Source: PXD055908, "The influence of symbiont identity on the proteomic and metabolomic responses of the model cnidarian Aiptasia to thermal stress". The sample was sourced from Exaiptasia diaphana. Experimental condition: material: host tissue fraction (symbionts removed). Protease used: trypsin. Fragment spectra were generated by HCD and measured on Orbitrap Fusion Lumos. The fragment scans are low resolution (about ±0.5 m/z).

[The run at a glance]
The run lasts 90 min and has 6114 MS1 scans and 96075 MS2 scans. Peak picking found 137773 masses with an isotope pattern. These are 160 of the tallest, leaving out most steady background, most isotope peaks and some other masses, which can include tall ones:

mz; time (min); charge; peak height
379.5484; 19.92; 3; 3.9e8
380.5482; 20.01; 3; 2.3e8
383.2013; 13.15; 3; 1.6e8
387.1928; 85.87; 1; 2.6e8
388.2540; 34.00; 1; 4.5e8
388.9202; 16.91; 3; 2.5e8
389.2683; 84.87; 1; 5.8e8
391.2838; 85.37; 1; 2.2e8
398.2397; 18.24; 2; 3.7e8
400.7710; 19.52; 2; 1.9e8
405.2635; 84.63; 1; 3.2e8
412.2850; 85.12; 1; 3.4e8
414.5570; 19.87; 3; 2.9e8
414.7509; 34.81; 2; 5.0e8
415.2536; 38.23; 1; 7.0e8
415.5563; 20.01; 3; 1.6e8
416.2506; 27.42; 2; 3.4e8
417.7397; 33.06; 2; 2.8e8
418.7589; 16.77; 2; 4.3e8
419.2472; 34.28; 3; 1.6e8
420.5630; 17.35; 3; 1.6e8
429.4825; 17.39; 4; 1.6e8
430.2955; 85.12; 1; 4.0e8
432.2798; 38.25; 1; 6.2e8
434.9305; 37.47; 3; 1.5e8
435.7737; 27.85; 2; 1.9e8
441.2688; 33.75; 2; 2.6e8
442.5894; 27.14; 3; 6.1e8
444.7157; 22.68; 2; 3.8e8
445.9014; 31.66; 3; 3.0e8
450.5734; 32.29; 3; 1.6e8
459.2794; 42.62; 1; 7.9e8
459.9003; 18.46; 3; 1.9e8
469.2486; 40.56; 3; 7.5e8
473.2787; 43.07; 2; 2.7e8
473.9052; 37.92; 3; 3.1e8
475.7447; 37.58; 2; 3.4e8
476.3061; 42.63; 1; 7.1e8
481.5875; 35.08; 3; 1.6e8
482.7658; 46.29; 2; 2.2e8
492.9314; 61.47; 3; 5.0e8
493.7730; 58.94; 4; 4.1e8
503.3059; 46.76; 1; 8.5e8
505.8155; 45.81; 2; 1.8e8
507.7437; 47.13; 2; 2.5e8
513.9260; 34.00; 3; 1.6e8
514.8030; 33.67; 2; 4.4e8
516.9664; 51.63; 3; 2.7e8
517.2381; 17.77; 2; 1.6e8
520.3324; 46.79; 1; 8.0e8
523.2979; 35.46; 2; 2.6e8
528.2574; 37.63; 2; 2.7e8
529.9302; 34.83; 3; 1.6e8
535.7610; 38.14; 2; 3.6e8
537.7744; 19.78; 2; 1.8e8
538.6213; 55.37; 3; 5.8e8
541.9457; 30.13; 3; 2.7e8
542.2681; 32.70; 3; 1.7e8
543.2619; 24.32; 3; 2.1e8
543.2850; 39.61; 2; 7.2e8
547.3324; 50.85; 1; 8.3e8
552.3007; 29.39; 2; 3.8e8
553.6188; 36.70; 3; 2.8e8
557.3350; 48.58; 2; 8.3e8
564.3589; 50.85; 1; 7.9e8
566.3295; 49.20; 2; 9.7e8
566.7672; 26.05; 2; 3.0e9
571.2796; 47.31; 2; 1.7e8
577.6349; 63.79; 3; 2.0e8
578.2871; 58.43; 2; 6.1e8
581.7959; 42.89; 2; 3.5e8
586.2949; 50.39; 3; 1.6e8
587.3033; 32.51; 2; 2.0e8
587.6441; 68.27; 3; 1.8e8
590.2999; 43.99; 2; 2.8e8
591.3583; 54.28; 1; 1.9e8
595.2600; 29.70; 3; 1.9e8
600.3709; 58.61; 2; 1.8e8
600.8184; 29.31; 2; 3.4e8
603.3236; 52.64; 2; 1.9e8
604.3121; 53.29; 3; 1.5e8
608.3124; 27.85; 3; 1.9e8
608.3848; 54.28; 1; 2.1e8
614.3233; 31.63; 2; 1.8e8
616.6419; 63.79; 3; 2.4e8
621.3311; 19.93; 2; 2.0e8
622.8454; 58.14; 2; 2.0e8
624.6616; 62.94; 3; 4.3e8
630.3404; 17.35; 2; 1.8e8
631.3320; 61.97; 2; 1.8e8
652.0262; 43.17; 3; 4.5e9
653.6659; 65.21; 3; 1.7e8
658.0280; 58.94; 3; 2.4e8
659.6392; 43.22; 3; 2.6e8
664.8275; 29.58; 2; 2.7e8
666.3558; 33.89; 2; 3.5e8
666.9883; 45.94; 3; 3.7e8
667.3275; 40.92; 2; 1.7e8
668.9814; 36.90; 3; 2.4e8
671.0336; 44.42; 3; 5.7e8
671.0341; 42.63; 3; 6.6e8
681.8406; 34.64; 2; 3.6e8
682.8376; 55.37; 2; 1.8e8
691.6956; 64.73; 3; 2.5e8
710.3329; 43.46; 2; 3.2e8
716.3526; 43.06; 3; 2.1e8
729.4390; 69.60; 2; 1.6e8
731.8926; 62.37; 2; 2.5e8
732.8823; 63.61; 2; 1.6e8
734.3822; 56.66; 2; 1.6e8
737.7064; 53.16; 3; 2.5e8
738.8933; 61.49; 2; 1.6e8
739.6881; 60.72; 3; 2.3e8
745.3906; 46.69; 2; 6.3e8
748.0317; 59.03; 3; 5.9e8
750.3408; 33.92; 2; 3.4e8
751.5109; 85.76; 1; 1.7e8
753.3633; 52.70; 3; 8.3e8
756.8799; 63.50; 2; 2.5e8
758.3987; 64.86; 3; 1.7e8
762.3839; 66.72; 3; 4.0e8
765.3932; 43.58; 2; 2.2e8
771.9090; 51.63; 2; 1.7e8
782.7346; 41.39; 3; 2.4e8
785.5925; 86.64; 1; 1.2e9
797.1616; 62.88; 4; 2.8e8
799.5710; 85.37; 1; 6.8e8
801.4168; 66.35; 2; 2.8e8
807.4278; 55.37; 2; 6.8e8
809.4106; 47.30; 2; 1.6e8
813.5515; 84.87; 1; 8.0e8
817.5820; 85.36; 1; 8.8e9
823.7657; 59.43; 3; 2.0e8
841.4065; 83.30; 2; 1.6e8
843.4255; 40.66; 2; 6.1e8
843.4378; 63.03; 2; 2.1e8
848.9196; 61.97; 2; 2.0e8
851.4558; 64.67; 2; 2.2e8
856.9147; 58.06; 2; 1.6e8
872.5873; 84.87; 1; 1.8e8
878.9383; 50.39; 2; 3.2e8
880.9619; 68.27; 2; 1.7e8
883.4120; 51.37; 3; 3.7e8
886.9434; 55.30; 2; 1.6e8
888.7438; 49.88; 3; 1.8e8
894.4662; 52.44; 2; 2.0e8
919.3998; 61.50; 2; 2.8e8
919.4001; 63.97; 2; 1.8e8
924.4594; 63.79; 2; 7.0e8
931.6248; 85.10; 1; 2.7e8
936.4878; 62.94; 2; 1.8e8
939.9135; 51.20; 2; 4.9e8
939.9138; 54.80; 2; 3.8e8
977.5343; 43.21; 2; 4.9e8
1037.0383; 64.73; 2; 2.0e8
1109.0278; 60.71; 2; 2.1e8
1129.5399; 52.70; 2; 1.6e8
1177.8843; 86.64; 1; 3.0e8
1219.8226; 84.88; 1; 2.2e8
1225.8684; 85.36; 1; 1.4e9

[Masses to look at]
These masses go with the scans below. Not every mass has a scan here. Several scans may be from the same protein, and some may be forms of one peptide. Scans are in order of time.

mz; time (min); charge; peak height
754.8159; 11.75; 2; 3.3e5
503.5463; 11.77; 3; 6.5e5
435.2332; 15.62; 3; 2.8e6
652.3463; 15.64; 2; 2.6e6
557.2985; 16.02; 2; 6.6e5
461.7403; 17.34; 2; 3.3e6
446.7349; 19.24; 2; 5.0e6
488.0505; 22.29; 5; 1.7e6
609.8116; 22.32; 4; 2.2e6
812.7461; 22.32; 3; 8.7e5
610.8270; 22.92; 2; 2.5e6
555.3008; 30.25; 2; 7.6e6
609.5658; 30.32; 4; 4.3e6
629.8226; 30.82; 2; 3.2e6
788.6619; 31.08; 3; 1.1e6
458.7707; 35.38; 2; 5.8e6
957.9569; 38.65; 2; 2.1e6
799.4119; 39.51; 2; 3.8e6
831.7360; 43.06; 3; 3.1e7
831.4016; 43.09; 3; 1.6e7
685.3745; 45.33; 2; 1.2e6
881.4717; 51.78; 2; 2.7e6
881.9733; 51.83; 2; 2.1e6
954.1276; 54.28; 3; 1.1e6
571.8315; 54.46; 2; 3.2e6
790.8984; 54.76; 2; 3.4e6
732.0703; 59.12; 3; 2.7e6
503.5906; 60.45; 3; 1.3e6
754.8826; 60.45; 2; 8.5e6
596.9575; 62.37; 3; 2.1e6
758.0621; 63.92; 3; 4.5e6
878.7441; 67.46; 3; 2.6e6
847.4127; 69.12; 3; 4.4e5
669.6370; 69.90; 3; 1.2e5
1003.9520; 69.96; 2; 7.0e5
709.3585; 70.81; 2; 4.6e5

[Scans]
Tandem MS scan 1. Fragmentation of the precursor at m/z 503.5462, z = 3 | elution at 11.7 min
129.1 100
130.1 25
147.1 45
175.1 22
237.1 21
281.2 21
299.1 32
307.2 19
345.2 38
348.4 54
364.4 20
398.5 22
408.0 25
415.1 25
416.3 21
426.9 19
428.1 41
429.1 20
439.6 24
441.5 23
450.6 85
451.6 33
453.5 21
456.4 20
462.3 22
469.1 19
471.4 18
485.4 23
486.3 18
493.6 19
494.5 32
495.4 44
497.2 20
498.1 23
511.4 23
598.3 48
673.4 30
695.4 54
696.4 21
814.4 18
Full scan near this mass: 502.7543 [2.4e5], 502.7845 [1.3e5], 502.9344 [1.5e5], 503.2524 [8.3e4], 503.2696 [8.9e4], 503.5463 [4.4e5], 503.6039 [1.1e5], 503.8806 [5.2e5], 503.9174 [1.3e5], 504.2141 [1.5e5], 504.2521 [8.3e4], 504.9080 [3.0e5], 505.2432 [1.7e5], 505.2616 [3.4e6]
Labelled peaks: 147.1: y1 | 307.2: y2 | 511.4: y4 | 598.3: y5 | 695.4: y6 | 348.4: y6 2+ | 364.4: b6 2+ | 814.4: b7 | 408.0: b7 2+ | 456.4: b8 2+ | 129.1: y1-H2O | 696.4: y6 isotope
Peptide matches:
#1 GKHEC(cam)DSPSGFC(cam)K (confidence 99%)
Protein: Uncharacterized protein (A0A913X2H0)

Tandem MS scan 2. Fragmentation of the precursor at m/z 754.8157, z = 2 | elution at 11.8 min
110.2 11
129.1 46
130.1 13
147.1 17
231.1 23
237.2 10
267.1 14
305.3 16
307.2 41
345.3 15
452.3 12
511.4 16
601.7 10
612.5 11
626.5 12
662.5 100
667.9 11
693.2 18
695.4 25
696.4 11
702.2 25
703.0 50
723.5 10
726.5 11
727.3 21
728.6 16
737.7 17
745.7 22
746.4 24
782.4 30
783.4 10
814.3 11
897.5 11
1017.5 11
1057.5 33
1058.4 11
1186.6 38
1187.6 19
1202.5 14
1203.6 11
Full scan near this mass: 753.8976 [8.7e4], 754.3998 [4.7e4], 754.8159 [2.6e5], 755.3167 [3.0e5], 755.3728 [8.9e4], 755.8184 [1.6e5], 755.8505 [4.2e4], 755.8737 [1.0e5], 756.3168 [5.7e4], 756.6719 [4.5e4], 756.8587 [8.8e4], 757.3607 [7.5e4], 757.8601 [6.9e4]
Same neutral mass as scan 1, at another charge and at about the same time. Shared peaks include that scan's b7, y1, y2, y4 and y6.
Labelled peaks: 147.1: y1 | 307.2: y2 | 511.4: y4 | 695.4: y6 | 782.4: y7 | 897.5: y8 | 1057.5: y9 | 1186.6: y10 | 662.5: y11 2+ | 726.5: y12 2+ | 452.3: b4 | 727.3: b6 | 814.3: b7 | 1202.5: b11 | 129.1: y1-H2O | 305.3: b3-H2O | 745.7: p-H2O 2+ | 110.2: immonium H | 696.4: y6 isotope | 783.4: y7 isotope | 1058.4: y9 isotope | 1187.6: y10 isotope | 1203.6: b11 isotope
Peptide matches:
#1 GKHEC(cam)DSPSGFC(cam)K (confidence 99%)
Protein: Uncharacterized protein (A0A913X2H0)

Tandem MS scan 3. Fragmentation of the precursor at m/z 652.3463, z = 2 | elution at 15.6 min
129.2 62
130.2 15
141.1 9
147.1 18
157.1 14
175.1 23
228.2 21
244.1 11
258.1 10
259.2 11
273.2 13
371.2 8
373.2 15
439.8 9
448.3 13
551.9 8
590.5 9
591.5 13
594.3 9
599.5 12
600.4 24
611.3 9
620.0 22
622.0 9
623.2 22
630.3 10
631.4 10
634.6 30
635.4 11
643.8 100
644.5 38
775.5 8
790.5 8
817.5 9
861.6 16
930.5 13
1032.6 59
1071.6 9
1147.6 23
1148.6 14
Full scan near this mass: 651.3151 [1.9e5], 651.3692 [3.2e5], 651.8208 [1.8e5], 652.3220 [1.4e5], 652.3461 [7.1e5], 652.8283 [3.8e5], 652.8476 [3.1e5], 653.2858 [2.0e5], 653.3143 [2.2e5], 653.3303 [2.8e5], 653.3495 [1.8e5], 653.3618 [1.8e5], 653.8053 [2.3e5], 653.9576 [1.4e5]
Labelled peaks: 175.1: y1 | 1147.6: y11 | 157.1: y1-H2O | 258.1: y2-H2O | 259.2: y2-NH3 | 129.2: a1 | 643.8: p-H2O 2+ | 1148.6: y11 isotope
Peptide matches:
#1 RPSFAQGQGVTR (confidence 90%)
Protein: Uncharacterized protein (A0A913XQ72)

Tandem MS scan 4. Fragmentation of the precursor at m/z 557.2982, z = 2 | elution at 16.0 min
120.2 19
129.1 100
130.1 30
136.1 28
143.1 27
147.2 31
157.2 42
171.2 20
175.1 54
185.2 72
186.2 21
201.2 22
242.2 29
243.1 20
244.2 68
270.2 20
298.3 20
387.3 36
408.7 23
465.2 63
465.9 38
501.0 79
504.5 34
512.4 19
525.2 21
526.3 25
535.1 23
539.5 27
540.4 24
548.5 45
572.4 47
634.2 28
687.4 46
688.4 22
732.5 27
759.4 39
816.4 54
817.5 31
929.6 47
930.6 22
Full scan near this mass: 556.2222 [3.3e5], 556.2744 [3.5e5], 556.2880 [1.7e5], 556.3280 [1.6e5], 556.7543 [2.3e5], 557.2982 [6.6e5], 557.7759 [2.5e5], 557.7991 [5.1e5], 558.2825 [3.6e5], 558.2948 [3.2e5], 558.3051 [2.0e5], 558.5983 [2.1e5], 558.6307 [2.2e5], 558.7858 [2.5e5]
Labelled peaks: 175.1: y1 | 387.3: y3 | 572.4: y5 | 687.4: y6 | 816.4: y7 | 408.7: y7 2+ | 929.6: y8 | 465.2: y8 2+ | 501.0: y9 2+ | 185.2: b2 | 298.3: b3 | 157.2: a2 | 270.2: a3 | 548.5: p-H2O 2+ | 688.4: y6 isotope | 817.5: y7 isotope | 930.6: y8 isotope
Peptide matches:
#1 IALEDGKPDR (confidence 99%)
Protein: Uncharacterized protein (A0A913X2H0)

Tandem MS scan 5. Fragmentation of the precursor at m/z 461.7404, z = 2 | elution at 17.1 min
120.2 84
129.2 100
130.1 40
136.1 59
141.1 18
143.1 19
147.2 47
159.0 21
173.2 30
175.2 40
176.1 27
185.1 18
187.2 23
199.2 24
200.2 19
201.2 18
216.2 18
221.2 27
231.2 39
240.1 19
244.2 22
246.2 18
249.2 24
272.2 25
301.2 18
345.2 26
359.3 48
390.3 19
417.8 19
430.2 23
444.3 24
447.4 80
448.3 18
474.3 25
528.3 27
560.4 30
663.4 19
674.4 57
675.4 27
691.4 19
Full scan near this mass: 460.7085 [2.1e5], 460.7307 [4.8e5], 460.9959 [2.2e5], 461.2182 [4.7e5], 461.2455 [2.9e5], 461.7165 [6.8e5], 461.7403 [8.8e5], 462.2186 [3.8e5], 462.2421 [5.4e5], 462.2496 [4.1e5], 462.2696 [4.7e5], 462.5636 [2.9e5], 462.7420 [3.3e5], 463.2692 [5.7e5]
Labelled peaks: 175.2: y1 | 390.3: y4 | 447.4: y5 | 560.4: y6 | 674.4: y7 | 249.2: b2 | 691.4: b7 | 301.2: y3-H2O | 231.2: b2-H2O | 345.2: b3-H2O | 221.2: a2 | 663.4: a7 | 448.3: y5 isotope | 675.4: y7 isotope
Peptide matches:
#1 FTNLGASGR (confidence 98%)
Protein: Uncharacterized protein (A0A913X2H0)

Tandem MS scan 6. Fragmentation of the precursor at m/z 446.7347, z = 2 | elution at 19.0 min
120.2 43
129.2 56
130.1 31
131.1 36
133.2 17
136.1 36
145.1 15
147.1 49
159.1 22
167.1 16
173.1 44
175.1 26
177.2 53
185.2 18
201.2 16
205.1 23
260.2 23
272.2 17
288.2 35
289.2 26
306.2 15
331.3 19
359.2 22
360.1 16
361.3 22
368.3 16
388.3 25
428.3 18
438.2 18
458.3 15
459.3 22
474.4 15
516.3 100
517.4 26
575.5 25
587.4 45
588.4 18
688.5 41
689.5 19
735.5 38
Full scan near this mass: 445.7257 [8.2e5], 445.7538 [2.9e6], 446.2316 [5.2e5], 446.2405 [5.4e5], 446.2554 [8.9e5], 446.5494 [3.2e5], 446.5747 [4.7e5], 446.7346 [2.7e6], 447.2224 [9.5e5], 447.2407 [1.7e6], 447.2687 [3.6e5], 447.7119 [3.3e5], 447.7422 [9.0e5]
Labelled peaks: 175.1: y1 | 289.2: y3 | 388.3: y4 | 459.3: y5 | 516.3: y6 | 587.4: y7 | 688.5: y8 | 205.1: b2 | 306.2: b3 | 272.2: y3-NH3 | 288.2: b3-H2O | 359.2: b4-H2O | 177.2: a2 | 120.2: immonium F | 517.4: y6 isotope | 588.4: y7 isotope | 689.5: y8 isotope
Peptide matches:
#1 GFTAGAVGGR (confidence 99%)
Protein: Uncharacterized protein (A0A913X2H0)

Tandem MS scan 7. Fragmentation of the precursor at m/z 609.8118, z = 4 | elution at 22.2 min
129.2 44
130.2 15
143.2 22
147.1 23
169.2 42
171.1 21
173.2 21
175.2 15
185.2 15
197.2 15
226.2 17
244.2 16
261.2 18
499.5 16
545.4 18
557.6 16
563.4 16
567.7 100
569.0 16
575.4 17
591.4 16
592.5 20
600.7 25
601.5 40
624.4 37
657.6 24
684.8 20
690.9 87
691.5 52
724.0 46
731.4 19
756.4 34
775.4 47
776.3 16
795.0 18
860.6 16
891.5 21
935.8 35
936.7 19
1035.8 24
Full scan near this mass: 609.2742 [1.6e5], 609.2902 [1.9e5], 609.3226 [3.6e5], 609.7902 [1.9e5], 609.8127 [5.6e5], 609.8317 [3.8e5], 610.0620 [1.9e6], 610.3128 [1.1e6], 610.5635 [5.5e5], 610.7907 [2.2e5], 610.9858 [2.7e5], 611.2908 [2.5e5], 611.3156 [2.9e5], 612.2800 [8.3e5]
Labelled peaks: 147.1: y1 | 261.2: y2 | 731.4: y7 | 860.6: y8 | 499.5: y9 2+ | 795.0: y14 2+ | 935.8: y17 2+ | 1035.8: y19 2+ | 690.9: y19 3+ | 724.0: y20 3+ | 756.4: y21 3+ | 775.4: y22 3+ | 171.1: b2 | 624.4: b7 | 129.2: y1-H2O | 244.2: y2-NH3 | 143.2: a2
Peptide matches:
#1 LGPVTVGSHYKGQDHEGQVSVNK (confidence 99%)
Protein: Uncharacterized protein (A0A913X2H0)

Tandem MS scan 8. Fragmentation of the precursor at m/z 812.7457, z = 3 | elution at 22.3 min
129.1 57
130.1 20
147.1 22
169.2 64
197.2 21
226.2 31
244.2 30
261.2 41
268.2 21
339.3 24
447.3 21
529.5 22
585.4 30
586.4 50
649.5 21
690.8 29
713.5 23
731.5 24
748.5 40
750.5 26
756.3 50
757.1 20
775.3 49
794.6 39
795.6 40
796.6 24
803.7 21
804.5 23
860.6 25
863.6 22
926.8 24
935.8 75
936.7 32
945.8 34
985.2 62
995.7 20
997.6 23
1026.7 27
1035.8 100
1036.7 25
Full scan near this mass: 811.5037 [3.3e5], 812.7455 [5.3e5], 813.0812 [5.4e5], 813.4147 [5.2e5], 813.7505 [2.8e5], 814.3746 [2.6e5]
Same neutral mass as scan 7, in a different charge state and at about the same time. Shared peaks include that scan's y2, y7, y8, y17 2+, y19 2+, y19 3+, y21 3+ and y22 3+.
Labelled peaks: 147.1: y1 | 261.2: y2 | 447.3: y4 | 731.5: y7 | 860.6: y8 | 997.6: y9 | 649.5: y12 2+ | 863.6: y15 2+ | 935.8: y17 2+ | 985.2: y18 2+ | 1035.8: y19 2+ | 690.8: y19 3+ | 756.3: y21 3+ | 775.3: y22 3+ | 268.2: b3 | 945.8: b18 2+ | 995.7: b19 2+ | 129.1: y1-H2O | 244.2: y2-NH3 | 1026.7: y19-H2O 2+ | 339.3: a4 | 713.5: y13 2+ or y7-H2O
Peptide matches:
#1 LGPVTVGSHYKGQDHEGQVSVNK (confidence 99%)
Protein: Uncharacterized protein (A0A913X2H0)

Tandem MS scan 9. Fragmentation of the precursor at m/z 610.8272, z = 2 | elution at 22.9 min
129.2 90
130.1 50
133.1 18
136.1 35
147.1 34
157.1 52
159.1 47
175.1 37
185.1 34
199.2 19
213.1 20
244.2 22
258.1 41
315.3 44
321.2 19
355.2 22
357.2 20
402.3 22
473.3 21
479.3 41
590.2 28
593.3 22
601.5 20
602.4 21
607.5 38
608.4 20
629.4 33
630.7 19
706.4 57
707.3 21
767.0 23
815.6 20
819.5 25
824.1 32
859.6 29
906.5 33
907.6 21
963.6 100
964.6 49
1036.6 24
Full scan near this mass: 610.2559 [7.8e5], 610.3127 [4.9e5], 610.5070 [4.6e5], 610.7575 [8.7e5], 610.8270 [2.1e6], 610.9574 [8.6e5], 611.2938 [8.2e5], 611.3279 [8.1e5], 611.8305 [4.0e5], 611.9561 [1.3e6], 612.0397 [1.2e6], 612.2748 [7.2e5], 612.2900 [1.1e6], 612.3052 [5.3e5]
Labelled peaks: 147.1: y1 | 321.2: y3 | 479.3: y5 | 607.5: y6 | 706.4: y7 | 819.5: y8 | 906.5: y9 | 963.6: y10 | 159.1: b2 | 258.1: b3 | 315.3: b4 | 402.3: b5 | 129.2: y1-H2O | 590.2: y6-NH3 | 473.3: y10-H2O 2+ | 608.4: y6 isotope | 707.3: y7 isotope | 907.6: y9 isotope | 964.6: y10 isotope
Peptide matches:
#1 TGVGSIVQGTSSK (confidence 99%)
Protein: Peroxisomal multifunctional enzyme type 2 (A0A913Y5X7)

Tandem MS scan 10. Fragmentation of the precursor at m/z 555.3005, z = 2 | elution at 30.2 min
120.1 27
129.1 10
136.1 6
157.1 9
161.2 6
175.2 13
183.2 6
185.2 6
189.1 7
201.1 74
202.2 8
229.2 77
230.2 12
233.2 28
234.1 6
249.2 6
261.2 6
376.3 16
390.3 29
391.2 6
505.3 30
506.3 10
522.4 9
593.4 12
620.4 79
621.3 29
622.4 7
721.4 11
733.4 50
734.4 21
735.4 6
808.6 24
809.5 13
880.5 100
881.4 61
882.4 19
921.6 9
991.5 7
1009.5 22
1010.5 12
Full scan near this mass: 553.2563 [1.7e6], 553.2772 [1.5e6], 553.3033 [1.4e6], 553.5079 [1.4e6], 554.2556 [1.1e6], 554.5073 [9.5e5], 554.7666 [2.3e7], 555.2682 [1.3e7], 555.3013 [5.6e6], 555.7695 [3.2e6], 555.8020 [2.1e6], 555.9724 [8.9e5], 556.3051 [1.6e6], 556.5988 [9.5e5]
Labelled peaks: 175.2: y1 | 522.4: y4 | 593.4: y5 | 721.4: y6 | 808.6: y7 | 921.6: y8 | 189.1: b2 | 157.1: y1-H2O | 991.5: y9-NH3 | 161.2: a2 | 505.3: y4-NH3 or y9 2+ | 136.1: immonium Y | 809.5: y7 isotope
Peptide matches:
#1 TSLSQAALYR (confidence 90%)
Protein: Peroxisomal multifunctional enzyme type 2 (A0A913Y5X7)

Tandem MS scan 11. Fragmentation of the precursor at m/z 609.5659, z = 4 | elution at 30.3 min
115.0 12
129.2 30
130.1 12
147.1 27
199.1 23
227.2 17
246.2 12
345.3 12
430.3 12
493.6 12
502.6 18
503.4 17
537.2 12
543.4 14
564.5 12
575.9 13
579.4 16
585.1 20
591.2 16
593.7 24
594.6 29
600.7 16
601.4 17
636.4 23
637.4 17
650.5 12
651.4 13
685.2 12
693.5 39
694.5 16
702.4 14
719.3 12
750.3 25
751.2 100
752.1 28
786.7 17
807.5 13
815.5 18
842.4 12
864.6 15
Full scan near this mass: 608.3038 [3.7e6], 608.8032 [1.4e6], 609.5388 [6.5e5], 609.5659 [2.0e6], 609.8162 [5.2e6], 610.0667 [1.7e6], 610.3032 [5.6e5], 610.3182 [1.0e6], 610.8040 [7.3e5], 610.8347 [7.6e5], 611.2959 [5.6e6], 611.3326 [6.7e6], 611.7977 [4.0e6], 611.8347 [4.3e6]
Labelled peaks: 147.1: y1 | 246.2: y2 | 345.3: y3 | 579.4: y5 | 636.4: y6 | 693.5: y7 | 807.5: y9 | 864.6: y10 | 227.2: b2 | 543.4: b10 2+ | 650.5: b12 2+ | 751.2: b15 2+ | 786.7: b16 2+ | 129.2: y1-H2O | 199.1: a2 | 694.5: y7 isotope
Peptide matches:
#1 ILVGHEGQHNTISGGAGGGGGSFVVK (confidence 99%)
Protein: Uncharacterized protein (A0A913X2H0)

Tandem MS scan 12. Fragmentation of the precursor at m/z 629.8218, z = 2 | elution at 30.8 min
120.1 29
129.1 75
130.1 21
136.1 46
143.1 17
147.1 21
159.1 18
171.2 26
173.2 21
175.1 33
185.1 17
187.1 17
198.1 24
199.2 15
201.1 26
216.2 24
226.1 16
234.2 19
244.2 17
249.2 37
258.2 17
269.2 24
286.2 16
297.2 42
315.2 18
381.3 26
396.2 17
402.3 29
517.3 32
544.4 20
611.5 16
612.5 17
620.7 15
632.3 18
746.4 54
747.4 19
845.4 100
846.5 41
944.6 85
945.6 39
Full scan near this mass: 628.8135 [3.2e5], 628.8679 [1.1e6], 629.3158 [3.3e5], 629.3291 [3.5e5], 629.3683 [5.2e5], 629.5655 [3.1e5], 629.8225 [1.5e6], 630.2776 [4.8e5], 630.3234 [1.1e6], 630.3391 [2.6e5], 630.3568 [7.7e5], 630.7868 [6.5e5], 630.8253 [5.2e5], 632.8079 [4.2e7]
Labelled peaks: 175.1: y1 | 517.3: y5 | 632.3: y6 | 746.4: y7 | 845.4: y8 | 944.6: y9 | 129.1: b2 | 216.2: b3 | 315.2: b4 | 198.1: b3-H2O | 297.2: b4-H2O | 396.2: b5-H2O | 620.7: p-H2O 2+ | 747.4: y7 isotope | 846.5: y8 isotope | 945.6: y9 isotope
Peptide matches:
#1 GASVVVNDLGGDR (confidence 99%)
Protein: Peroxisomal multifunctional enzyme type 2 (A0A913Y5X7)

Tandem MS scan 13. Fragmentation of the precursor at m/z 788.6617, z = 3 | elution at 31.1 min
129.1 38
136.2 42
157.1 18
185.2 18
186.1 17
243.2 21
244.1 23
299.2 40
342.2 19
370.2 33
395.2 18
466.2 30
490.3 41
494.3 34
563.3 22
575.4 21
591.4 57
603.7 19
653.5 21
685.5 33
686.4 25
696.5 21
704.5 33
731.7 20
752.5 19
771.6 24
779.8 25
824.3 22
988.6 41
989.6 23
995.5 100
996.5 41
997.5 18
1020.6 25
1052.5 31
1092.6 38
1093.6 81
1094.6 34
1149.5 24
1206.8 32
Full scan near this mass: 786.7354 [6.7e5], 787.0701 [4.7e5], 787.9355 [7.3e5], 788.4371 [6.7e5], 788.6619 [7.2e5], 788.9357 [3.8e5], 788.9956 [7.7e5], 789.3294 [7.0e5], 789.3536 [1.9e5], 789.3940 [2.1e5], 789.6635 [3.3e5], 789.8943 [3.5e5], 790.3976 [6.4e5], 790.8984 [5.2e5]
Labelled peaks: 490.3: y6 | 591.4: y7 | 704.5: y8 | 1052.5: y12 | 395.2: b4 | 494.3: b5 | 824.3: b8 | 1092.6: b11 | 1149.5: b12 | 575.4: b12 2+ | 563.3: b6-H2O | 466.2: a5 | 685.5: b14 2+ or y15 2+ | 995.5: b10 or y11 | 136.2: immonium Y
Peptide matches:
#1 C(pyrocam)HGGVSQDGNPGYGGSM(ox)LTGGSGGR (confidence 35%)
Protein: Uncharacterized protein (A0A913X2H0), if the peptide is right

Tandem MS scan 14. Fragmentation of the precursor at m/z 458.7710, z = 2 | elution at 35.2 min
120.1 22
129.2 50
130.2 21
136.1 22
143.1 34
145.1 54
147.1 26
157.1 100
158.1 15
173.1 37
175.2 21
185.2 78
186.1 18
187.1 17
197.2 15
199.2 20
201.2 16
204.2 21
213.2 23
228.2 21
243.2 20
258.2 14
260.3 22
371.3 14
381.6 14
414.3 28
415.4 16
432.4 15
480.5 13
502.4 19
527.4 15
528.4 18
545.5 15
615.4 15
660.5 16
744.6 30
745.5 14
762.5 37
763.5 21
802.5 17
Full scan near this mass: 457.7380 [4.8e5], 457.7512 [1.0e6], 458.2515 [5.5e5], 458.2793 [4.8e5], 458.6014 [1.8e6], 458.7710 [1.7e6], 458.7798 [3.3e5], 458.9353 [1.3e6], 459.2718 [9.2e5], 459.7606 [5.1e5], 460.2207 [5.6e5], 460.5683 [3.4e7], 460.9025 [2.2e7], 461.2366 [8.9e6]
Labelled peaks: 147.1: y1 | 260.3: y2 | 502.4: y4 | 615.4: y5 | 744.6: y6 | 173.1: b2 | 528.4: b5 | 129.2: y1-H2O | 243.2: y2-NH3 | 371.3: y3-H2O | 145.1: a2 | 745.5: y6 isotope
Peptide matches:
#1 TAEILELK (confidence 99%)
Protein: Peroxisomal multifunctional enzyme type 2 (A0A913Y5X7)

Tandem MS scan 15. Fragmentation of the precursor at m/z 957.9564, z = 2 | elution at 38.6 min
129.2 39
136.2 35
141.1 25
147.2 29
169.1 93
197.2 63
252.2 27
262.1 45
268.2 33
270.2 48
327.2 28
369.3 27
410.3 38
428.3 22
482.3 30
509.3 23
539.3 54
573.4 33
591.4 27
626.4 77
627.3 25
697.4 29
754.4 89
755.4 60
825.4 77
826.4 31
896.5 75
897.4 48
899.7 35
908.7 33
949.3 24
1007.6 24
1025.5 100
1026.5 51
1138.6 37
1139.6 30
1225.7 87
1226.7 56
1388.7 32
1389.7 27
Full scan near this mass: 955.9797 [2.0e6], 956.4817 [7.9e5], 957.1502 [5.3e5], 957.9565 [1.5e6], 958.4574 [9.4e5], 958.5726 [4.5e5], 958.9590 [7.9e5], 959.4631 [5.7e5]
Labelled peaks: 147.2: y1 | 262.1: y2 | 482.3: y4 | 539.3: y5 | 626.4: y6 | 697.4: y7 | 754.4: y8 | 825.4: y9 | 896.5: y10 | 1025.5: y11 | 1138.6: y12 | 1225.7: y13 | 1388.7: y14 | 908.7: y19 2+ | 197.2: b2 | 268.2: b3 | 369.3: b4 | 129.2: y1-H2O | 1007.6: y11-H2O | 509.3: b6-H2O | 169.1: a2 | 949.3: p-H2O 2+ | 136.2: immonium Y | 627.3: y6 isotope | 826.4: y9 isotope | 897.4: y10 isotope | 1026.5: y11 isotope | 1139.6: y12 isotope | 1226.7: y13 isotope | 1389.7: y14 isotope
Peptide matches:
#1 VPATGTYSIEAAGASGGYDK (confidence 99%)
Protein: Uncharacterized protein (A0A913X2H0)

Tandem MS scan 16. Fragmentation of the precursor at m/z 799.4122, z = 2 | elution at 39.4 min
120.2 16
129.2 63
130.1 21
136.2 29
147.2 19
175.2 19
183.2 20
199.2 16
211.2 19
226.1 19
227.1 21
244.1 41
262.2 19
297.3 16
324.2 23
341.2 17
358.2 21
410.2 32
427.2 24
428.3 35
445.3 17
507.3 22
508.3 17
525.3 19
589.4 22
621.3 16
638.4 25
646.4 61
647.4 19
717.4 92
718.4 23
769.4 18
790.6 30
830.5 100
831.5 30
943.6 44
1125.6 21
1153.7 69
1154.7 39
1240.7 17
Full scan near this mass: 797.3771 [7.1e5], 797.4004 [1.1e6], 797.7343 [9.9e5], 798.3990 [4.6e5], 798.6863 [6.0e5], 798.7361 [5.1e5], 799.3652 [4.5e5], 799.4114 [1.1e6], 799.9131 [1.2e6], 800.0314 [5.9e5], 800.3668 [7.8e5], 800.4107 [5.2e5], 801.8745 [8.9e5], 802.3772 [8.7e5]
Labelled peaks: 147.2: y1 | 262.2: y2 | 589.4: y7 | 646.4: y8 | 717.4: y9 | 830.5: y10 | 943.6: y11 | 1153.7: y13 | 1240.7: y14 | 244.1: b2 | 358.2: b3 | 445.3: b4 | 129.2: y1-H2O | 226.1: b2-H2O | 227.1: b2-NH3 | 341.2: b3-NH3 | 427.2: b4-H2O | 428.3: b4-NH3 | 525.3: b5-NH3 | 638.4: b6-NH3 | 790.6: p-H2O 2+ | 647.4: y8 isotope | 718.4: y9 isotope | 831.5: y10 isotope | 1154.7: y13 isotope
Peptide matches:
#1 QDNSPLIIAGGGGGVDK (confidence 99%)
Protein: Uncharacterized protein (A0A913X2H0)

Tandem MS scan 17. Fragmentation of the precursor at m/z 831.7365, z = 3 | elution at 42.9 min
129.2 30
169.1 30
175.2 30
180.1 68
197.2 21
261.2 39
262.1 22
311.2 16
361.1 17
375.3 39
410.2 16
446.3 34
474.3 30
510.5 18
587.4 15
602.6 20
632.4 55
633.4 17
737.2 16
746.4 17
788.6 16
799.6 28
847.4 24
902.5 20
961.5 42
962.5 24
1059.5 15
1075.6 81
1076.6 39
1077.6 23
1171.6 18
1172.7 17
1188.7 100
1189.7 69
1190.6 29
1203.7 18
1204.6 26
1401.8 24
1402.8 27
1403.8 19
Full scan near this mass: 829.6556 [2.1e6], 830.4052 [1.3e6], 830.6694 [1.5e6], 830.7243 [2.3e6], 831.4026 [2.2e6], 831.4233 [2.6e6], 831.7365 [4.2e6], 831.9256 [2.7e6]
Labelled peaks: 1059.5: y10 | 1203.7: y12 | 602.6: y12 2+ | 1402.8: y15 | 197.2: b2 | 510.5: b10 2+ | 129.2: y1-H2O | 169.1: a2 | 737.2: y16 2+ or b17-H2O 2+ | 1403.8: y15 isotope
Peptide matches:
#1 VPATGTYSIEAAGASGGYDKFSGASK isolated at M+1 (confidence 60%)
Protein: Uncharacterized protein (A0A913X2H0), if the peptide is right

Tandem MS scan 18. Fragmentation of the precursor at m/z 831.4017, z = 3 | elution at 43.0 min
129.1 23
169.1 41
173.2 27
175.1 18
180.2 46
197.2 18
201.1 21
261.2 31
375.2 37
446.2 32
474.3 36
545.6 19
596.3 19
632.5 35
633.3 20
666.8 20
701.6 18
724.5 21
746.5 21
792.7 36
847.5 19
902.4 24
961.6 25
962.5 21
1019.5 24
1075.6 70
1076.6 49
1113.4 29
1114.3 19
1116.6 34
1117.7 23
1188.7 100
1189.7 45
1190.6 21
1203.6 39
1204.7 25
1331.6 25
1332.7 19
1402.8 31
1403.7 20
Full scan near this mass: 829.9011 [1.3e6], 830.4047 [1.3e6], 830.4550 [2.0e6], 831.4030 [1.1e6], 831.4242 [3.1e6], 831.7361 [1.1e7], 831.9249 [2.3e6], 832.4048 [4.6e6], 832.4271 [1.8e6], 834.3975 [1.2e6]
Against scan 15, this peptide measures about 577.29 Da heavier. Shared peaks include that scan's b2. Shifted by that mass: scan 15's y1 to 724.5 (y7 here), y5 to 1116.6 (y11 here), y6 to 1203.6 (y12 here), y8 to 1331.6 (y14 here), y9 to 1402.8 (y15 here).
Labelled peaks: 596.3: y6 | 724.5: y7 | 1116.6: y11 | 1203.6: y12 | 1331.6: y14 | 666.8: y14 2+ | 1402.8: y15 | 902.4: y19 2+ | 1113.4: y23 2+ | 197.2: b2 | 1019.5: b10 | 129.1: y1-H2O | 169.1: a2 | 1117.7: y11 isotope | 1204.7: y12 isotope | 1332.7: y14 isotope | 1403.7: y15 isotope
Peptide matches:
#1 VPATGTYSIEAAGASGGYDKFSGASK (confidence 90%)
Protein: Uncharacterized protein (A0A913X2H0)

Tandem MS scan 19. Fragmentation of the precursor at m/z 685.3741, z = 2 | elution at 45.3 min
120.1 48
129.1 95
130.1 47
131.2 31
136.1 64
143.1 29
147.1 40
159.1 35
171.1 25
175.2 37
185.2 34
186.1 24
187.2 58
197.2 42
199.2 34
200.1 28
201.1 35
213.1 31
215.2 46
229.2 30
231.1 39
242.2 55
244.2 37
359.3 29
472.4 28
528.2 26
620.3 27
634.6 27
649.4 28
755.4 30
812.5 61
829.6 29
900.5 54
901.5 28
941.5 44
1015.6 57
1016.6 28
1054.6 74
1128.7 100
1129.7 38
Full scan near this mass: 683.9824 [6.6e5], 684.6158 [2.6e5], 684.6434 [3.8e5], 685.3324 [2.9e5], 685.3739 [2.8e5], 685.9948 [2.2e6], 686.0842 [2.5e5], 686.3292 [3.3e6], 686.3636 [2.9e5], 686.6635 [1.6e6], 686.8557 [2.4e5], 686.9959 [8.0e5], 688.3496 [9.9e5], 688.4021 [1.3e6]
Labelled peaks: 175.2: y1 | 359.3: y3 | 472.4: y4 | 829.6: y7 | 900.5: y8 | 1015.6: y9 | 1128.7: y10 | 242.2: b2 | 229.2: y2-NH3 | 901.5: y8 isotope | 1016.6: y9 isotope | 1129.7: y10 isotope
Peptide matches:
#1 IQLDAQNDILAR (confidence 99%)
Protein: Uncharacterized protein (A0A913X7T8)

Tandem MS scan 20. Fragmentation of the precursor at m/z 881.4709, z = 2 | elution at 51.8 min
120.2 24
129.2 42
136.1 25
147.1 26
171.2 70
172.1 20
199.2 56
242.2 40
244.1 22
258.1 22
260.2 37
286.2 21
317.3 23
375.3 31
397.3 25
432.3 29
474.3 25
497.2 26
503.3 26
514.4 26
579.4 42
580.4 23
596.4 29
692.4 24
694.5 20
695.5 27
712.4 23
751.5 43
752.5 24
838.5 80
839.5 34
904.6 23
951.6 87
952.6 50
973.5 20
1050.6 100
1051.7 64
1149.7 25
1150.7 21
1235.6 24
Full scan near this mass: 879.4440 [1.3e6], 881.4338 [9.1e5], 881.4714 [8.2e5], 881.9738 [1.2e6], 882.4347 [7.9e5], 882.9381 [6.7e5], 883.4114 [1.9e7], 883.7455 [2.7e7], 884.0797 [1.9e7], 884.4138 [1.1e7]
Labelled peaks: 147.1: y1 | 260.2: y2 | 375.3: y3 | 474.3: y4 | 694.5: y6 | 751.5: y7 | 838.5: y8 | 951.6: y9 | 1050.6: y10 | 1149.7: y11 | 199.2: b2 | 712.4: b7 | 129.2: y1-H2O | 242.2: y2-H2O | 596.4: b6-NH3 | 695.5: b7-NH3 | 171.2: a2 | 136.1: immonium Y | 752.5: y7 isotope | 839.5: y8 isotope | 952.6: y9 isotope | 1051.7: y10 isotope | 1150.7: y11 isotope
Peptide matches:
#1 VVENGNVVLSGGYVDLK (confidence 99%)
Protein: Peroxisomal multifunctional enzyme type 2 (A0A913Y5X7)

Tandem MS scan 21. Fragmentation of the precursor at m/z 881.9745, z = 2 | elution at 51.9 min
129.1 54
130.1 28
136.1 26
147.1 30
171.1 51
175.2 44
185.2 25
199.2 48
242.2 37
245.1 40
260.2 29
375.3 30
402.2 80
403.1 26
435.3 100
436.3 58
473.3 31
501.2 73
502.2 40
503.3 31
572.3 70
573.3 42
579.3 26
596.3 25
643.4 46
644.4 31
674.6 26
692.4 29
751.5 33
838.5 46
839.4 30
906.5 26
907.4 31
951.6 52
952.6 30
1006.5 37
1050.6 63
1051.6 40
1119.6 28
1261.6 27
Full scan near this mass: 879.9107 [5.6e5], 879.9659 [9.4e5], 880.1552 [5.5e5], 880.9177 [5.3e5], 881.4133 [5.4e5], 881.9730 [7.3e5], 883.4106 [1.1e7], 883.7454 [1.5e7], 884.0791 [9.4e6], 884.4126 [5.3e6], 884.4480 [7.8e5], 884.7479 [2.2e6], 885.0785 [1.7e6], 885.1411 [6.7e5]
Labelled peaks: 147.1: y1 | 260.2: y2 | 375.3: y3 | 751.5: y7 | 838.5: y8 | 951.6: y9 | 1050.6: y10 | 199.2: b2 | 129.1: y1-H2O | 242.2: y2-H2O | 596.3: b6-NH3 | 906.5: b9-H2O | 171.1: a2 | 136.1: immonium Y | 839.4: y8 isotope | 952.6: y9 isotope | 1051.6: y10 isotope
Peptide matches:
#1 VVENGNVVLSGGYVDLK isolated at M+1 (confidence 99%)
Protein: Peroxisomal multifunctional enzyme type 2 (A0A913Y5X7)

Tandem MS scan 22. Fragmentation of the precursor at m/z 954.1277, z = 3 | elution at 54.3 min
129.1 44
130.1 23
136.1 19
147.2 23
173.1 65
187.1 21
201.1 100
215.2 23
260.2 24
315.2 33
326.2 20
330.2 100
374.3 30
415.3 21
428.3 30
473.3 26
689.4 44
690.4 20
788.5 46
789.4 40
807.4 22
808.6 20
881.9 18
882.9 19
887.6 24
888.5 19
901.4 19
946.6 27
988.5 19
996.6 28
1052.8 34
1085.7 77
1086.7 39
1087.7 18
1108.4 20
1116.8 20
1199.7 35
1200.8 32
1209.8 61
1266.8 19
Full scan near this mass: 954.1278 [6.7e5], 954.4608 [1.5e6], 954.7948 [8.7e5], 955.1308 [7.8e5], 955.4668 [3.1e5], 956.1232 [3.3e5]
Labelled peaks: none
Peptide matches: no peptide assigned

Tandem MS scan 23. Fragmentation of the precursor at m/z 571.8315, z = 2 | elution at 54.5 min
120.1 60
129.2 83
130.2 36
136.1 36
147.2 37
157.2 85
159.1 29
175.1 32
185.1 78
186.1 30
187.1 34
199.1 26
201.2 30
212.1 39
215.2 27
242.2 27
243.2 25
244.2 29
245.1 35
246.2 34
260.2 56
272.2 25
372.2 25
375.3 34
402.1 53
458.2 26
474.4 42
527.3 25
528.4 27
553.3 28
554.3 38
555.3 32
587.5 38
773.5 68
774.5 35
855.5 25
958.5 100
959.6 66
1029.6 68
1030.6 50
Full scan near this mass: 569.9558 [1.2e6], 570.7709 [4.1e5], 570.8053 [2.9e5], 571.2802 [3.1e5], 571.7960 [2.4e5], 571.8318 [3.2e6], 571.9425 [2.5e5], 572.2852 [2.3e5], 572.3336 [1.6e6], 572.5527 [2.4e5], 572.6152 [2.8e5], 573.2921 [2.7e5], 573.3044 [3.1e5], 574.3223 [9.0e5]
Labelled peaks: 147.2: y1 | 260.2: y2 | 375.3: y3 | 474.4: y4 | 587.5: y5 | 773.5: y6 | 958.5: y8 | 1029.6: y9 | 185.1: b2 | 242.2: b3 | 129.2: y1-H2O | 157.2: a2 | 528.4: a5 | 855.5: a8 | 159.1: immonium W | 774.5: y6 isotope | 959.6: y8 isotope | 1030.6: y9 isotope
Peptide matches:
#1 IAGQWIVDLK (confidence 99%)
Protein: Peroxisomal multifunctional enzyme type 2 (A0A913Y5X7)

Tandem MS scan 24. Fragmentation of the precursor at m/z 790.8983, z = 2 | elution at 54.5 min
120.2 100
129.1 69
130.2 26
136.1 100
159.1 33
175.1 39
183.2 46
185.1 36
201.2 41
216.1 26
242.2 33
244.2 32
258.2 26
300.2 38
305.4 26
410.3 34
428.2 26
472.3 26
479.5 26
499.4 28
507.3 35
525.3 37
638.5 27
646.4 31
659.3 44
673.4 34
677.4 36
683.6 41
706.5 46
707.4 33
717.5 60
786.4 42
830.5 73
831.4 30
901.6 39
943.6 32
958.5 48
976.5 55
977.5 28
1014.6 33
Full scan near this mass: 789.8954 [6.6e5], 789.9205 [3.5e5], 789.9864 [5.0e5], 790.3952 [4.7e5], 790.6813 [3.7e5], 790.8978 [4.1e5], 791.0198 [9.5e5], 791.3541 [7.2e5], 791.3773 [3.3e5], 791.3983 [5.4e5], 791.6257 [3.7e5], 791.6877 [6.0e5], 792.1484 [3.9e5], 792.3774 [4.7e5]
Relative to scan 16, the neutral mass is about 17.03 Da lighter. Shared peaks include that scan's y8, y9, y10 and y11. Moved by the same mass: that scan's b4 to 428.2.
Labelled peaks: 646.4: y8 | 717.5: y9 | 830.5: y10 | 943.6: y11 | 472.3: y11 2+ | 428.2: b4 | 525.3: b5 | 638.5: b6 | 129.1: y1-H2O | 410.3: b4-H2O | 507.3: b5-H2O | 831.4: y10 isotope
Peptide matches:
#1 (pyro)-QDNSPLIIAGGGGGVDK (confidence 90%)
Protein: Uncharacterized protein (A0A913X2H0)

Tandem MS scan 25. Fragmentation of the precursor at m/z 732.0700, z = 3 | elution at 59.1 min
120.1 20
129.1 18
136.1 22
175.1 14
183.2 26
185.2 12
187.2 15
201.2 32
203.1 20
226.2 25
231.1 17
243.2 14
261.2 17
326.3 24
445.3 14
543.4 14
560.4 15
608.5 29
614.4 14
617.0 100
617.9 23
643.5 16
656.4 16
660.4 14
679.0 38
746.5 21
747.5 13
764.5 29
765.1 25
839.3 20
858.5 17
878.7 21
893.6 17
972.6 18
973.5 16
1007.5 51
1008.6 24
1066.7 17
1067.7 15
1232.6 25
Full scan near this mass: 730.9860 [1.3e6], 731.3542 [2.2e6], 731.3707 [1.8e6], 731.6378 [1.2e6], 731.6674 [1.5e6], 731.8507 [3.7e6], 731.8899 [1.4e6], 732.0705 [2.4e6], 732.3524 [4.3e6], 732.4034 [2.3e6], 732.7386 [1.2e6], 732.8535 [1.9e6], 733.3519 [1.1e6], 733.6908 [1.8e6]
Labelled peaks: 643.5: y7 | 858.5: y9 | 878.7: y18 2+ | 656.4: y20 3+ | 326.3: b3 | 129.1: y1-H2O | 243.2: y2-NH3 | 746.5: b7-H2O | 201.2: a2 | 764.5: b7 or y16 2+ | 747.5: b7-H2O isotope
Peptide matches:
#1 DIPIDLPSVDTAVSKPAASGLK (confidence 90%)
Protein: Peroxisomal multifunctional enzyme type 2 (A0A913Y5X7)

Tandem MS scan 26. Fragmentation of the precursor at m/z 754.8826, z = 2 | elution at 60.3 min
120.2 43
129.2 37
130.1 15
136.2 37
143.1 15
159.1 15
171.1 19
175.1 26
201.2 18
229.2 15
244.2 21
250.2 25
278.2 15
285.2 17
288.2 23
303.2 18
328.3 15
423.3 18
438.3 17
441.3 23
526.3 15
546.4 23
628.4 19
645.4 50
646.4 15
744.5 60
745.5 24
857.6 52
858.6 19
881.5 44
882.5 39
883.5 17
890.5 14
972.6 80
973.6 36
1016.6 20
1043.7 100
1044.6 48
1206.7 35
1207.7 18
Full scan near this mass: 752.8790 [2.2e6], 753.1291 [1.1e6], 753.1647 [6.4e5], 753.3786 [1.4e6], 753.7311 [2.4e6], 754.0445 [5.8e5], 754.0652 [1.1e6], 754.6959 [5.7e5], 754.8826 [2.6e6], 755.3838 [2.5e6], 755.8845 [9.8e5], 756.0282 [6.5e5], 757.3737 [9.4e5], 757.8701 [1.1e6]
Labelled peaks: 175.1: y1 | 288.2: y2 | 546.4: y4 | 645.4: y5 | 744.5: y6 | 857.6: y7 | 972.6: y8 | 1043.7: y9 | 1206.7: y10 | 303.2: b3 | 628.4: y5-NH3 | 171.1: b2-H2O | 285.2: b3-H2O | 438.3: a4 | 136.2: immonium Y | 646.4: y5 isotope | 745.5: y6 isotope | 858.6: y7 isotope | 973.6: y8 isotope | 1044.6: y9 isotope | 1207.7: y10 isotope
Peptide matches:
#1 STNYADLVVEEIR (confidence 99%)
Protein: Peroxisomal multifunctional enzyme type 2 (A0A913Y5X7)

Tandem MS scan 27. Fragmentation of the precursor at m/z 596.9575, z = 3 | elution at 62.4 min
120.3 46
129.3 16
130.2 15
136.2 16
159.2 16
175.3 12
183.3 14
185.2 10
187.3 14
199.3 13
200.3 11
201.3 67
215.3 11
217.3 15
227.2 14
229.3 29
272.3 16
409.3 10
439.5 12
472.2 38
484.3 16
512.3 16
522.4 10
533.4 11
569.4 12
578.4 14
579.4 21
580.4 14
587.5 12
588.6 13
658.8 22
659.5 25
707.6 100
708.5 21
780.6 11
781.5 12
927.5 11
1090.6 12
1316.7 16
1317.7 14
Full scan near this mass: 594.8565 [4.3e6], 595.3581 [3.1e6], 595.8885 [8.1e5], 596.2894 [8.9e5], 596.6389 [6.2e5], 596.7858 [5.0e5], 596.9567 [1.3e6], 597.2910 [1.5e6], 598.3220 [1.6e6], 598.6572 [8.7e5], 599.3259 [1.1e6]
Labelled peaks: 175.3: y1 | 272.3: y2 | 409.3: y3 | 522.4: y4 | 780.6: y6 | 927.5: y7 | 1090.6: y8 | 1316.7: y10 | 658.8: y10 2+ | 707.6: y11 2+ | 472.2: y11 3+ | 229.3: b2 | 201.3: a2 | 120.3: immonium F | 136.2: immonium Y | 1317.7: y10 isotope
Peptide matches:
#1 DIFPPEYFEELHPR (confidence 99%)
Protein: Peroxisomal multifunctional enzyme type 2 (A0A913Y5X7)

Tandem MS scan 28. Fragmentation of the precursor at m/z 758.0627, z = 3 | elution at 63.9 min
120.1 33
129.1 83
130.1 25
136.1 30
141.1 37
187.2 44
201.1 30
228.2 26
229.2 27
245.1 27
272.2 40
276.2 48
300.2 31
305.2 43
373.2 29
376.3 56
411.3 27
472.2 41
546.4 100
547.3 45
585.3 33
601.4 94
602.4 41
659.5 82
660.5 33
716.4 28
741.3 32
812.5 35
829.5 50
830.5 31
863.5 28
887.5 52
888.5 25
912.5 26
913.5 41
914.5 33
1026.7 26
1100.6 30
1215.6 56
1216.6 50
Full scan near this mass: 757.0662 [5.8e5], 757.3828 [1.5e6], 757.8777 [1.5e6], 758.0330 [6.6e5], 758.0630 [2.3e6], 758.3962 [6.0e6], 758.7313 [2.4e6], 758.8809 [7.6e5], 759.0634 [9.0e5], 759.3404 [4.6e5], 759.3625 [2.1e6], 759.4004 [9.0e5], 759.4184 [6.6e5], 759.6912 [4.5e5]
Labelled peaks: 305.2: y3 | 376.3: y4 | 245.1: y5 2+ | 546.4: y6 | 659.5: y7 | 887.5: y9 | 228.2: b2 | 812.5: b7 | 913.5: b8 | 1026.7: b9 | 129.1: y1-H2O | 547.3: y6 isotope | 660.5: y7 isotope | 888.5: y9 isotope
Peptide matches:
#1 VKPDC(cam)VITLDDEDLIGIATGK (confidence 99%)
Protein: Peroxisomal multifunctional enzyme type 2 (A0A913Y5X7)

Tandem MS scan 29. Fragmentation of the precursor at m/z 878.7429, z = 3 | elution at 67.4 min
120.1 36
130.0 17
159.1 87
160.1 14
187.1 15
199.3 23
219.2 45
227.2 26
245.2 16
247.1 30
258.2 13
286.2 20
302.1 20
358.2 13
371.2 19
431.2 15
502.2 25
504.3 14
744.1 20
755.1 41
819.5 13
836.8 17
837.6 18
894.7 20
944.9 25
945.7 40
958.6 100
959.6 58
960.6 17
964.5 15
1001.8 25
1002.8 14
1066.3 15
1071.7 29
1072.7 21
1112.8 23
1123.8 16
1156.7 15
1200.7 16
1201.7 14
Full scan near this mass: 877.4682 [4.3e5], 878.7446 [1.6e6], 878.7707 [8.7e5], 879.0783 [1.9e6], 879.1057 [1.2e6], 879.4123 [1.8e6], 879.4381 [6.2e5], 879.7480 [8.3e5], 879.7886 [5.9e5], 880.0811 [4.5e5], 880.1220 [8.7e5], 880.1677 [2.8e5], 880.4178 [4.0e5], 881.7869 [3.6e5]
Labelled peaks: 431.2: y8 2+ | 958.6: y9 | 1071.7: y10 | 1200.7: y11 | 744.1: y14 2+ | 836.8: y15 2+ | 894.7: y16 2+ | 944.9: y17 2+ | 1001.8: y18 2+ | 1066.3: y19 2+ | 1123.8: y20 2+ | 504.3: b4 | 130.0: y1-NH3 | 258.2: y3-NH3 | 371.2: b3-H2O | 159.1: immonium W | 959.6: y9 isotope | 1072.7: y10 isotope | 1201.7: y11 isotope
Peptide matches:
#1 DSWDEITDWTNAEIPSKELEGAK (confidence 99%)
Protein: Peroxisomal multifunctional enzyme type 2 (A0A913Y5X7)

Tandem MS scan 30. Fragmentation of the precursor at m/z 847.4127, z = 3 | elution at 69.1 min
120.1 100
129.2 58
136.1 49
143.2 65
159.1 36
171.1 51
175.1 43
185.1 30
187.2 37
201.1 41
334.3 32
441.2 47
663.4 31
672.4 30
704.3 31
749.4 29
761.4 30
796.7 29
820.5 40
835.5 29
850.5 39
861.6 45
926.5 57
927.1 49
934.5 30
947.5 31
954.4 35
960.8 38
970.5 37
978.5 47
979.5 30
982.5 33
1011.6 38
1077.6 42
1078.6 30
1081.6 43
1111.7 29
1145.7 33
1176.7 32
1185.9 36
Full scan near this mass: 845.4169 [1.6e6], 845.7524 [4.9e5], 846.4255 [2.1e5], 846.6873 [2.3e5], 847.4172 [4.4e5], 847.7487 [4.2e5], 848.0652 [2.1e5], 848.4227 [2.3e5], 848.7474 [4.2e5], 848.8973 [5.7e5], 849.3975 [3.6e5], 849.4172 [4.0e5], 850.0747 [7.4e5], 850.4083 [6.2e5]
Labelled peaks: 175.1: y1 | 749.4: y7 | 850.5: y8 | 978.5: y9 | 1077.6: y10 | 1176.7: y11 | 796.7: y15 2+ | 954.4: y18 2+ | 1185.9: y22 2+ | 171.1: b2 | 820.5: b8 | 1081.6: b21 2+ | 704.3: b7-NH3 | 143.2: a2 | 761.4: y21-H2O 3+ or y21-NH3 3+ | 120.1: immonium F | 136.1: immonium Y | 979.5: y9 isotope | 1078.6: y10 isotope
Peptide matches:
#1 AVADYNSVEN(deam)GDKVVQTALDAFGR (confidence 75%)
Protein: Peroxisomal multifunctional enzyme type 2 (A0A913Y5X7), if the peptide is right

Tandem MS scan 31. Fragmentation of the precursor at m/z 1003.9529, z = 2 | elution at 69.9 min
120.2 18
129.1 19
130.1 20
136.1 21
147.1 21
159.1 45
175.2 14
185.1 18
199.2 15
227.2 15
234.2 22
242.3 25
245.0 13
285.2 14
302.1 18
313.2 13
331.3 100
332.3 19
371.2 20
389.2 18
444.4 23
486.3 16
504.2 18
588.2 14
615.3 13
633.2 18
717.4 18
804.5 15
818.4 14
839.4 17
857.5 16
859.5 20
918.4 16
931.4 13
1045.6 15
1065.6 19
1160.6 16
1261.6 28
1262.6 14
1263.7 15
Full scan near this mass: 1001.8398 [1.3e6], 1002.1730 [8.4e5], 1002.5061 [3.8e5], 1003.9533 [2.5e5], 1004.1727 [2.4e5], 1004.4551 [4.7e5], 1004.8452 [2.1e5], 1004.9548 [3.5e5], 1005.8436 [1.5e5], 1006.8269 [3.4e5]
Compared with scan 29, this peptide measures about 627.32 Da lighter. The peaks in common include scan 29's b4. Shifted by that mass: scan 29's y9 to 331.3 (y3 here), y10 to 444.4 (y4 here).
Labelled peaks: 147.1: y1 | 234.2: y2 | 331.3: y3 | 444.4: y4 | 859.5: y8 | 1045.6: y9 | 1160.6: y10 | 1261.6: y11 | 389.2: b3 | 504.2: b4 | 633.2: b5 | 129.1: y1-H2O | 130.1: y1-NH3 | 313.2: y3-H2O | 185.1: b2-H2O | 371.2: b3-H2O | 486.3: b4-H2O | 615.3: b5-H2O | 175.2: a2 | 159.1: immonium W | 1262.6: y11 isotope
Peptide matches:
#1 DSWDEITDWTNAEIPSK (confidence 99%)
Protein: Peroxisomal multifunctional enzyme type 2 (A0A913Y5X7)

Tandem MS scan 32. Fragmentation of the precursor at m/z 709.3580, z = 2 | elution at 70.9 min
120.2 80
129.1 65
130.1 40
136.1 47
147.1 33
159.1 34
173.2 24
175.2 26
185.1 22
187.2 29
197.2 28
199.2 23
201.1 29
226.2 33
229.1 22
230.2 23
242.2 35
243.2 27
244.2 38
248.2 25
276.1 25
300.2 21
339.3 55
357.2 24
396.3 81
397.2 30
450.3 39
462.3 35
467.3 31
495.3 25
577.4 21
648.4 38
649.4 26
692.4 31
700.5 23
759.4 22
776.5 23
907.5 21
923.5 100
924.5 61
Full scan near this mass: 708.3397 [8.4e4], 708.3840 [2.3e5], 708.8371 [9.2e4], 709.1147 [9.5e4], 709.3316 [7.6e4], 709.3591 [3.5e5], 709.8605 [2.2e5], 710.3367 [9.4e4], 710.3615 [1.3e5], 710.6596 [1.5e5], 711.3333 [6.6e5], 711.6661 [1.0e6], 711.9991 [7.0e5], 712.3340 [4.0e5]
Labelled peaks: 147.1: y1 | 248.2: y2 | 462.3: y4 | 648.4: y5 | 776.5: y6 | 923.5: y7 | 339.3: b3 | 396.3: b4 | 495.3: b5 | 129.1: y1-H2O | 230.2: y2-H2O | 759.4: y6-NH3 | 197.2: a2 | 467.3: a5 | 700.5: p-H2O 2+ | 120.2: immonium F | 159.1: immonium W | 397.2: b4 isotope | 924.5: y7 isotope
Peptide matches:
#1 (pyro)-QINGVFQWDVTK (confidence 99%)
Protein: Peroxisomal multifunctional enzyme type 2 (A0A913Y5X7)

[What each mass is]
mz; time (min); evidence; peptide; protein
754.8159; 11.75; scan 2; GKHEC(cam)DSPSGFC(cam)K; Uncharacterized protein (A0A913X2H0)
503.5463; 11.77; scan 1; GKHEC(cam)DSPSGFC(cam)K; Uncharacterized protein (A0A913X2H0)
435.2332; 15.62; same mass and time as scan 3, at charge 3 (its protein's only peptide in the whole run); RPSFAQGQGVTR; Uncharacterized protein (A0A913XQ72) (rests on one peptide)
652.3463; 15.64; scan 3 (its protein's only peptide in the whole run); RPSFAQGQGVTR; Uncharacterized protein (A0A913XQ72) (rests on one peptide)
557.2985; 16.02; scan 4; IALEDGKPDR; Uncharacterized protein (A0A913X2H0)
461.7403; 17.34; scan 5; FTNLGASGR; Uncharacterized protein (A0A913X2H0)
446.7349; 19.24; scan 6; GFTAGAVGGR; Uncharacterized protein (A0A913X2H0)
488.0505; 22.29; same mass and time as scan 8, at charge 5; LGPVTVGSHYKGQDHEGQVSVNK; Uncharacterized protein (A0A913X2H0)
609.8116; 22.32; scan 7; LGPVTVGSHYKGQDHEGQVSVNK; Uncharacterized protein (A0A913X2H0)
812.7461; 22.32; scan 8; LGPVTVGSHYKGQDHEGQVSVNK; Uncharacterized protein (A0A913X2H0)
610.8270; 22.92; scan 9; TGVGSIVQGTSSK; Peroxisomal multifunctional enzyme type 2 (A0A913Y5X7)
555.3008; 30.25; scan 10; TSLSQAALYR; Peroxisomal multifunctional enzyme type 2 (A0A913Y5X7)
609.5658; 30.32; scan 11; ILVGHEGQHNTISGGAGGGGGSFVVK; Uncharacterized protein (A0A913X2H0)
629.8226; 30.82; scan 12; GASVVVNDLGGDR; Peroxisomal multifunctional enzyme type 2 (A0A913Y5X7)
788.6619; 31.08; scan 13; C(pyrocam)HGGVSQDGNPGYGGSM(ox)LTGGSGGR (only a guess); Uncharacterized protein (A0A913X2H0), if the peptide is right
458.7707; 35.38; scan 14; TAEILELK; Peroxisomal multifunctional enzyme type 2 (A0A913Y5X7)
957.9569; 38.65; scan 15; VPATGTYSIEAAGASGGYDK; Uncharacterized protein (A0A913X2H0)
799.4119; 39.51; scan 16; QDNSPLIIAGGGGGVDK; Uncharacterized protein (A0A913X2H0)
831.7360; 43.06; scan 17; VPATGTYSIEAAGASGGYDKFSGASK isolated at M+1 (uncertain); Uncharacterized protein (A0A913X2H0), if the peptide is right
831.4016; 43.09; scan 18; VPATGTYSIEAAGASGGYDKFSGASK; Uncharacterized protein (A0A913X2H0)
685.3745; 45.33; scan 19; IQLDAQNDILAR; Uncharacterized protein (A0A913X7T8)
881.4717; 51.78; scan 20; VVENGNVVLSGGYVDLK; Peroxisomal multifunctional enzyme type 2 (A0A913Y5X7)
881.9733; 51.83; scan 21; VVENGNVVLSGGYVDLK isolated at M+1; Peroxisomal multifunctional enzyme type 2 (A0A913Y5X7)
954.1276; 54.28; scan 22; unlabelled; -
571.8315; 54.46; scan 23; IAGQWIVDLK; Peroxisomal multifunctional enzyme type 2 (A0A913Y5X7)
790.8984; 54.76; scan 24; (pyro)-QDNSPLIIAGGGGGVDK; Uncharacterized protein (A0A913X2H0)
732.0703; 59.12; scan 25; DIPIDLPSVDTAVSKPAASGLK; Peroxisomal multifunctional enzyme type 2 (A0A913Y5X7)
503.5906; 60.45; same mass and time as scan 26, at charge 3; STNYADLVVEEIR; Peroxisomal multifunctional enzyme type 2 (A0A913Y5X7)
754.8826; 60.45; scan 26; STNYADLVVEEIR; Peroxisomal multifunctional enzyme type 2 (A0A913Y5X7)
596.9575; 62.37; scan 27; DIFPPEYFEELHPR; Peroxisomal multifunctional enzyme type 2 (A0A913Y5X7)
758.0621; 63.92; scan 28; VKPDC(cam)VITLDDEDLIGIATGK; Peroxisomal multifunctional enzyme type 2 (A0A913Y5X7)
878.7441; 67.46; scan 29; DSWDEITDWTNAEIPSKELEGAK; Peroxisomal multifunctional enzyme type 2 (A0A913Y5X7)
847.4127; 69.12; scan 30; AVADYNSVEN(deam)GDKVVQTALDAFGR (uncertain); Peroxisomal multifunctional enzyme type 2 (A0A913Y5X7), if the peptide is right
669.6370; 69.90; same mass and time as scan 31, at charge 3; DSWDEITDWTNAEIPSK; Peroxisomal multifunctional enzyme type 2 (A0A913Y5X7)
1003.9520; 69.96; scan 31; DSWDEITDWTNAEIPSK; Peroxisomal multifunctional enzyme type 2 (A0A913Y5X7)
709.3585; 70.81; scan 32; (pyro)-QINGVFQWDVTK; Peroxisomal multifunctional enzyme type 2 (A0A913Y5X7)

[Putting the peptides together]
- Scans 1, 2, 4, 5, 6, 7, 8, 11, 15, 16, 18 and 24: 9 peptides of Uncharacterized protein (A0A913X2H0). These scans cover residues 89-101, 202-211, 254-285, 292-317, 339-381 and 453-462 of its 537 residues. Scans 13 and 17 may belong here too.
- Scans 9, 10, 12, 14, 20, 21, 23, 25, 26, 27, 28, 29, 31 and 32: 13 peptides of Peroxisomal multifunctional enzyme type 2 (A0A913Y5X7). These scans cover residues 33-45, 51-63, 203-216, 271-301, 479-488, 572-610, 631-642 and 646-689 of its 723 residues. Scan 30 may belong here too.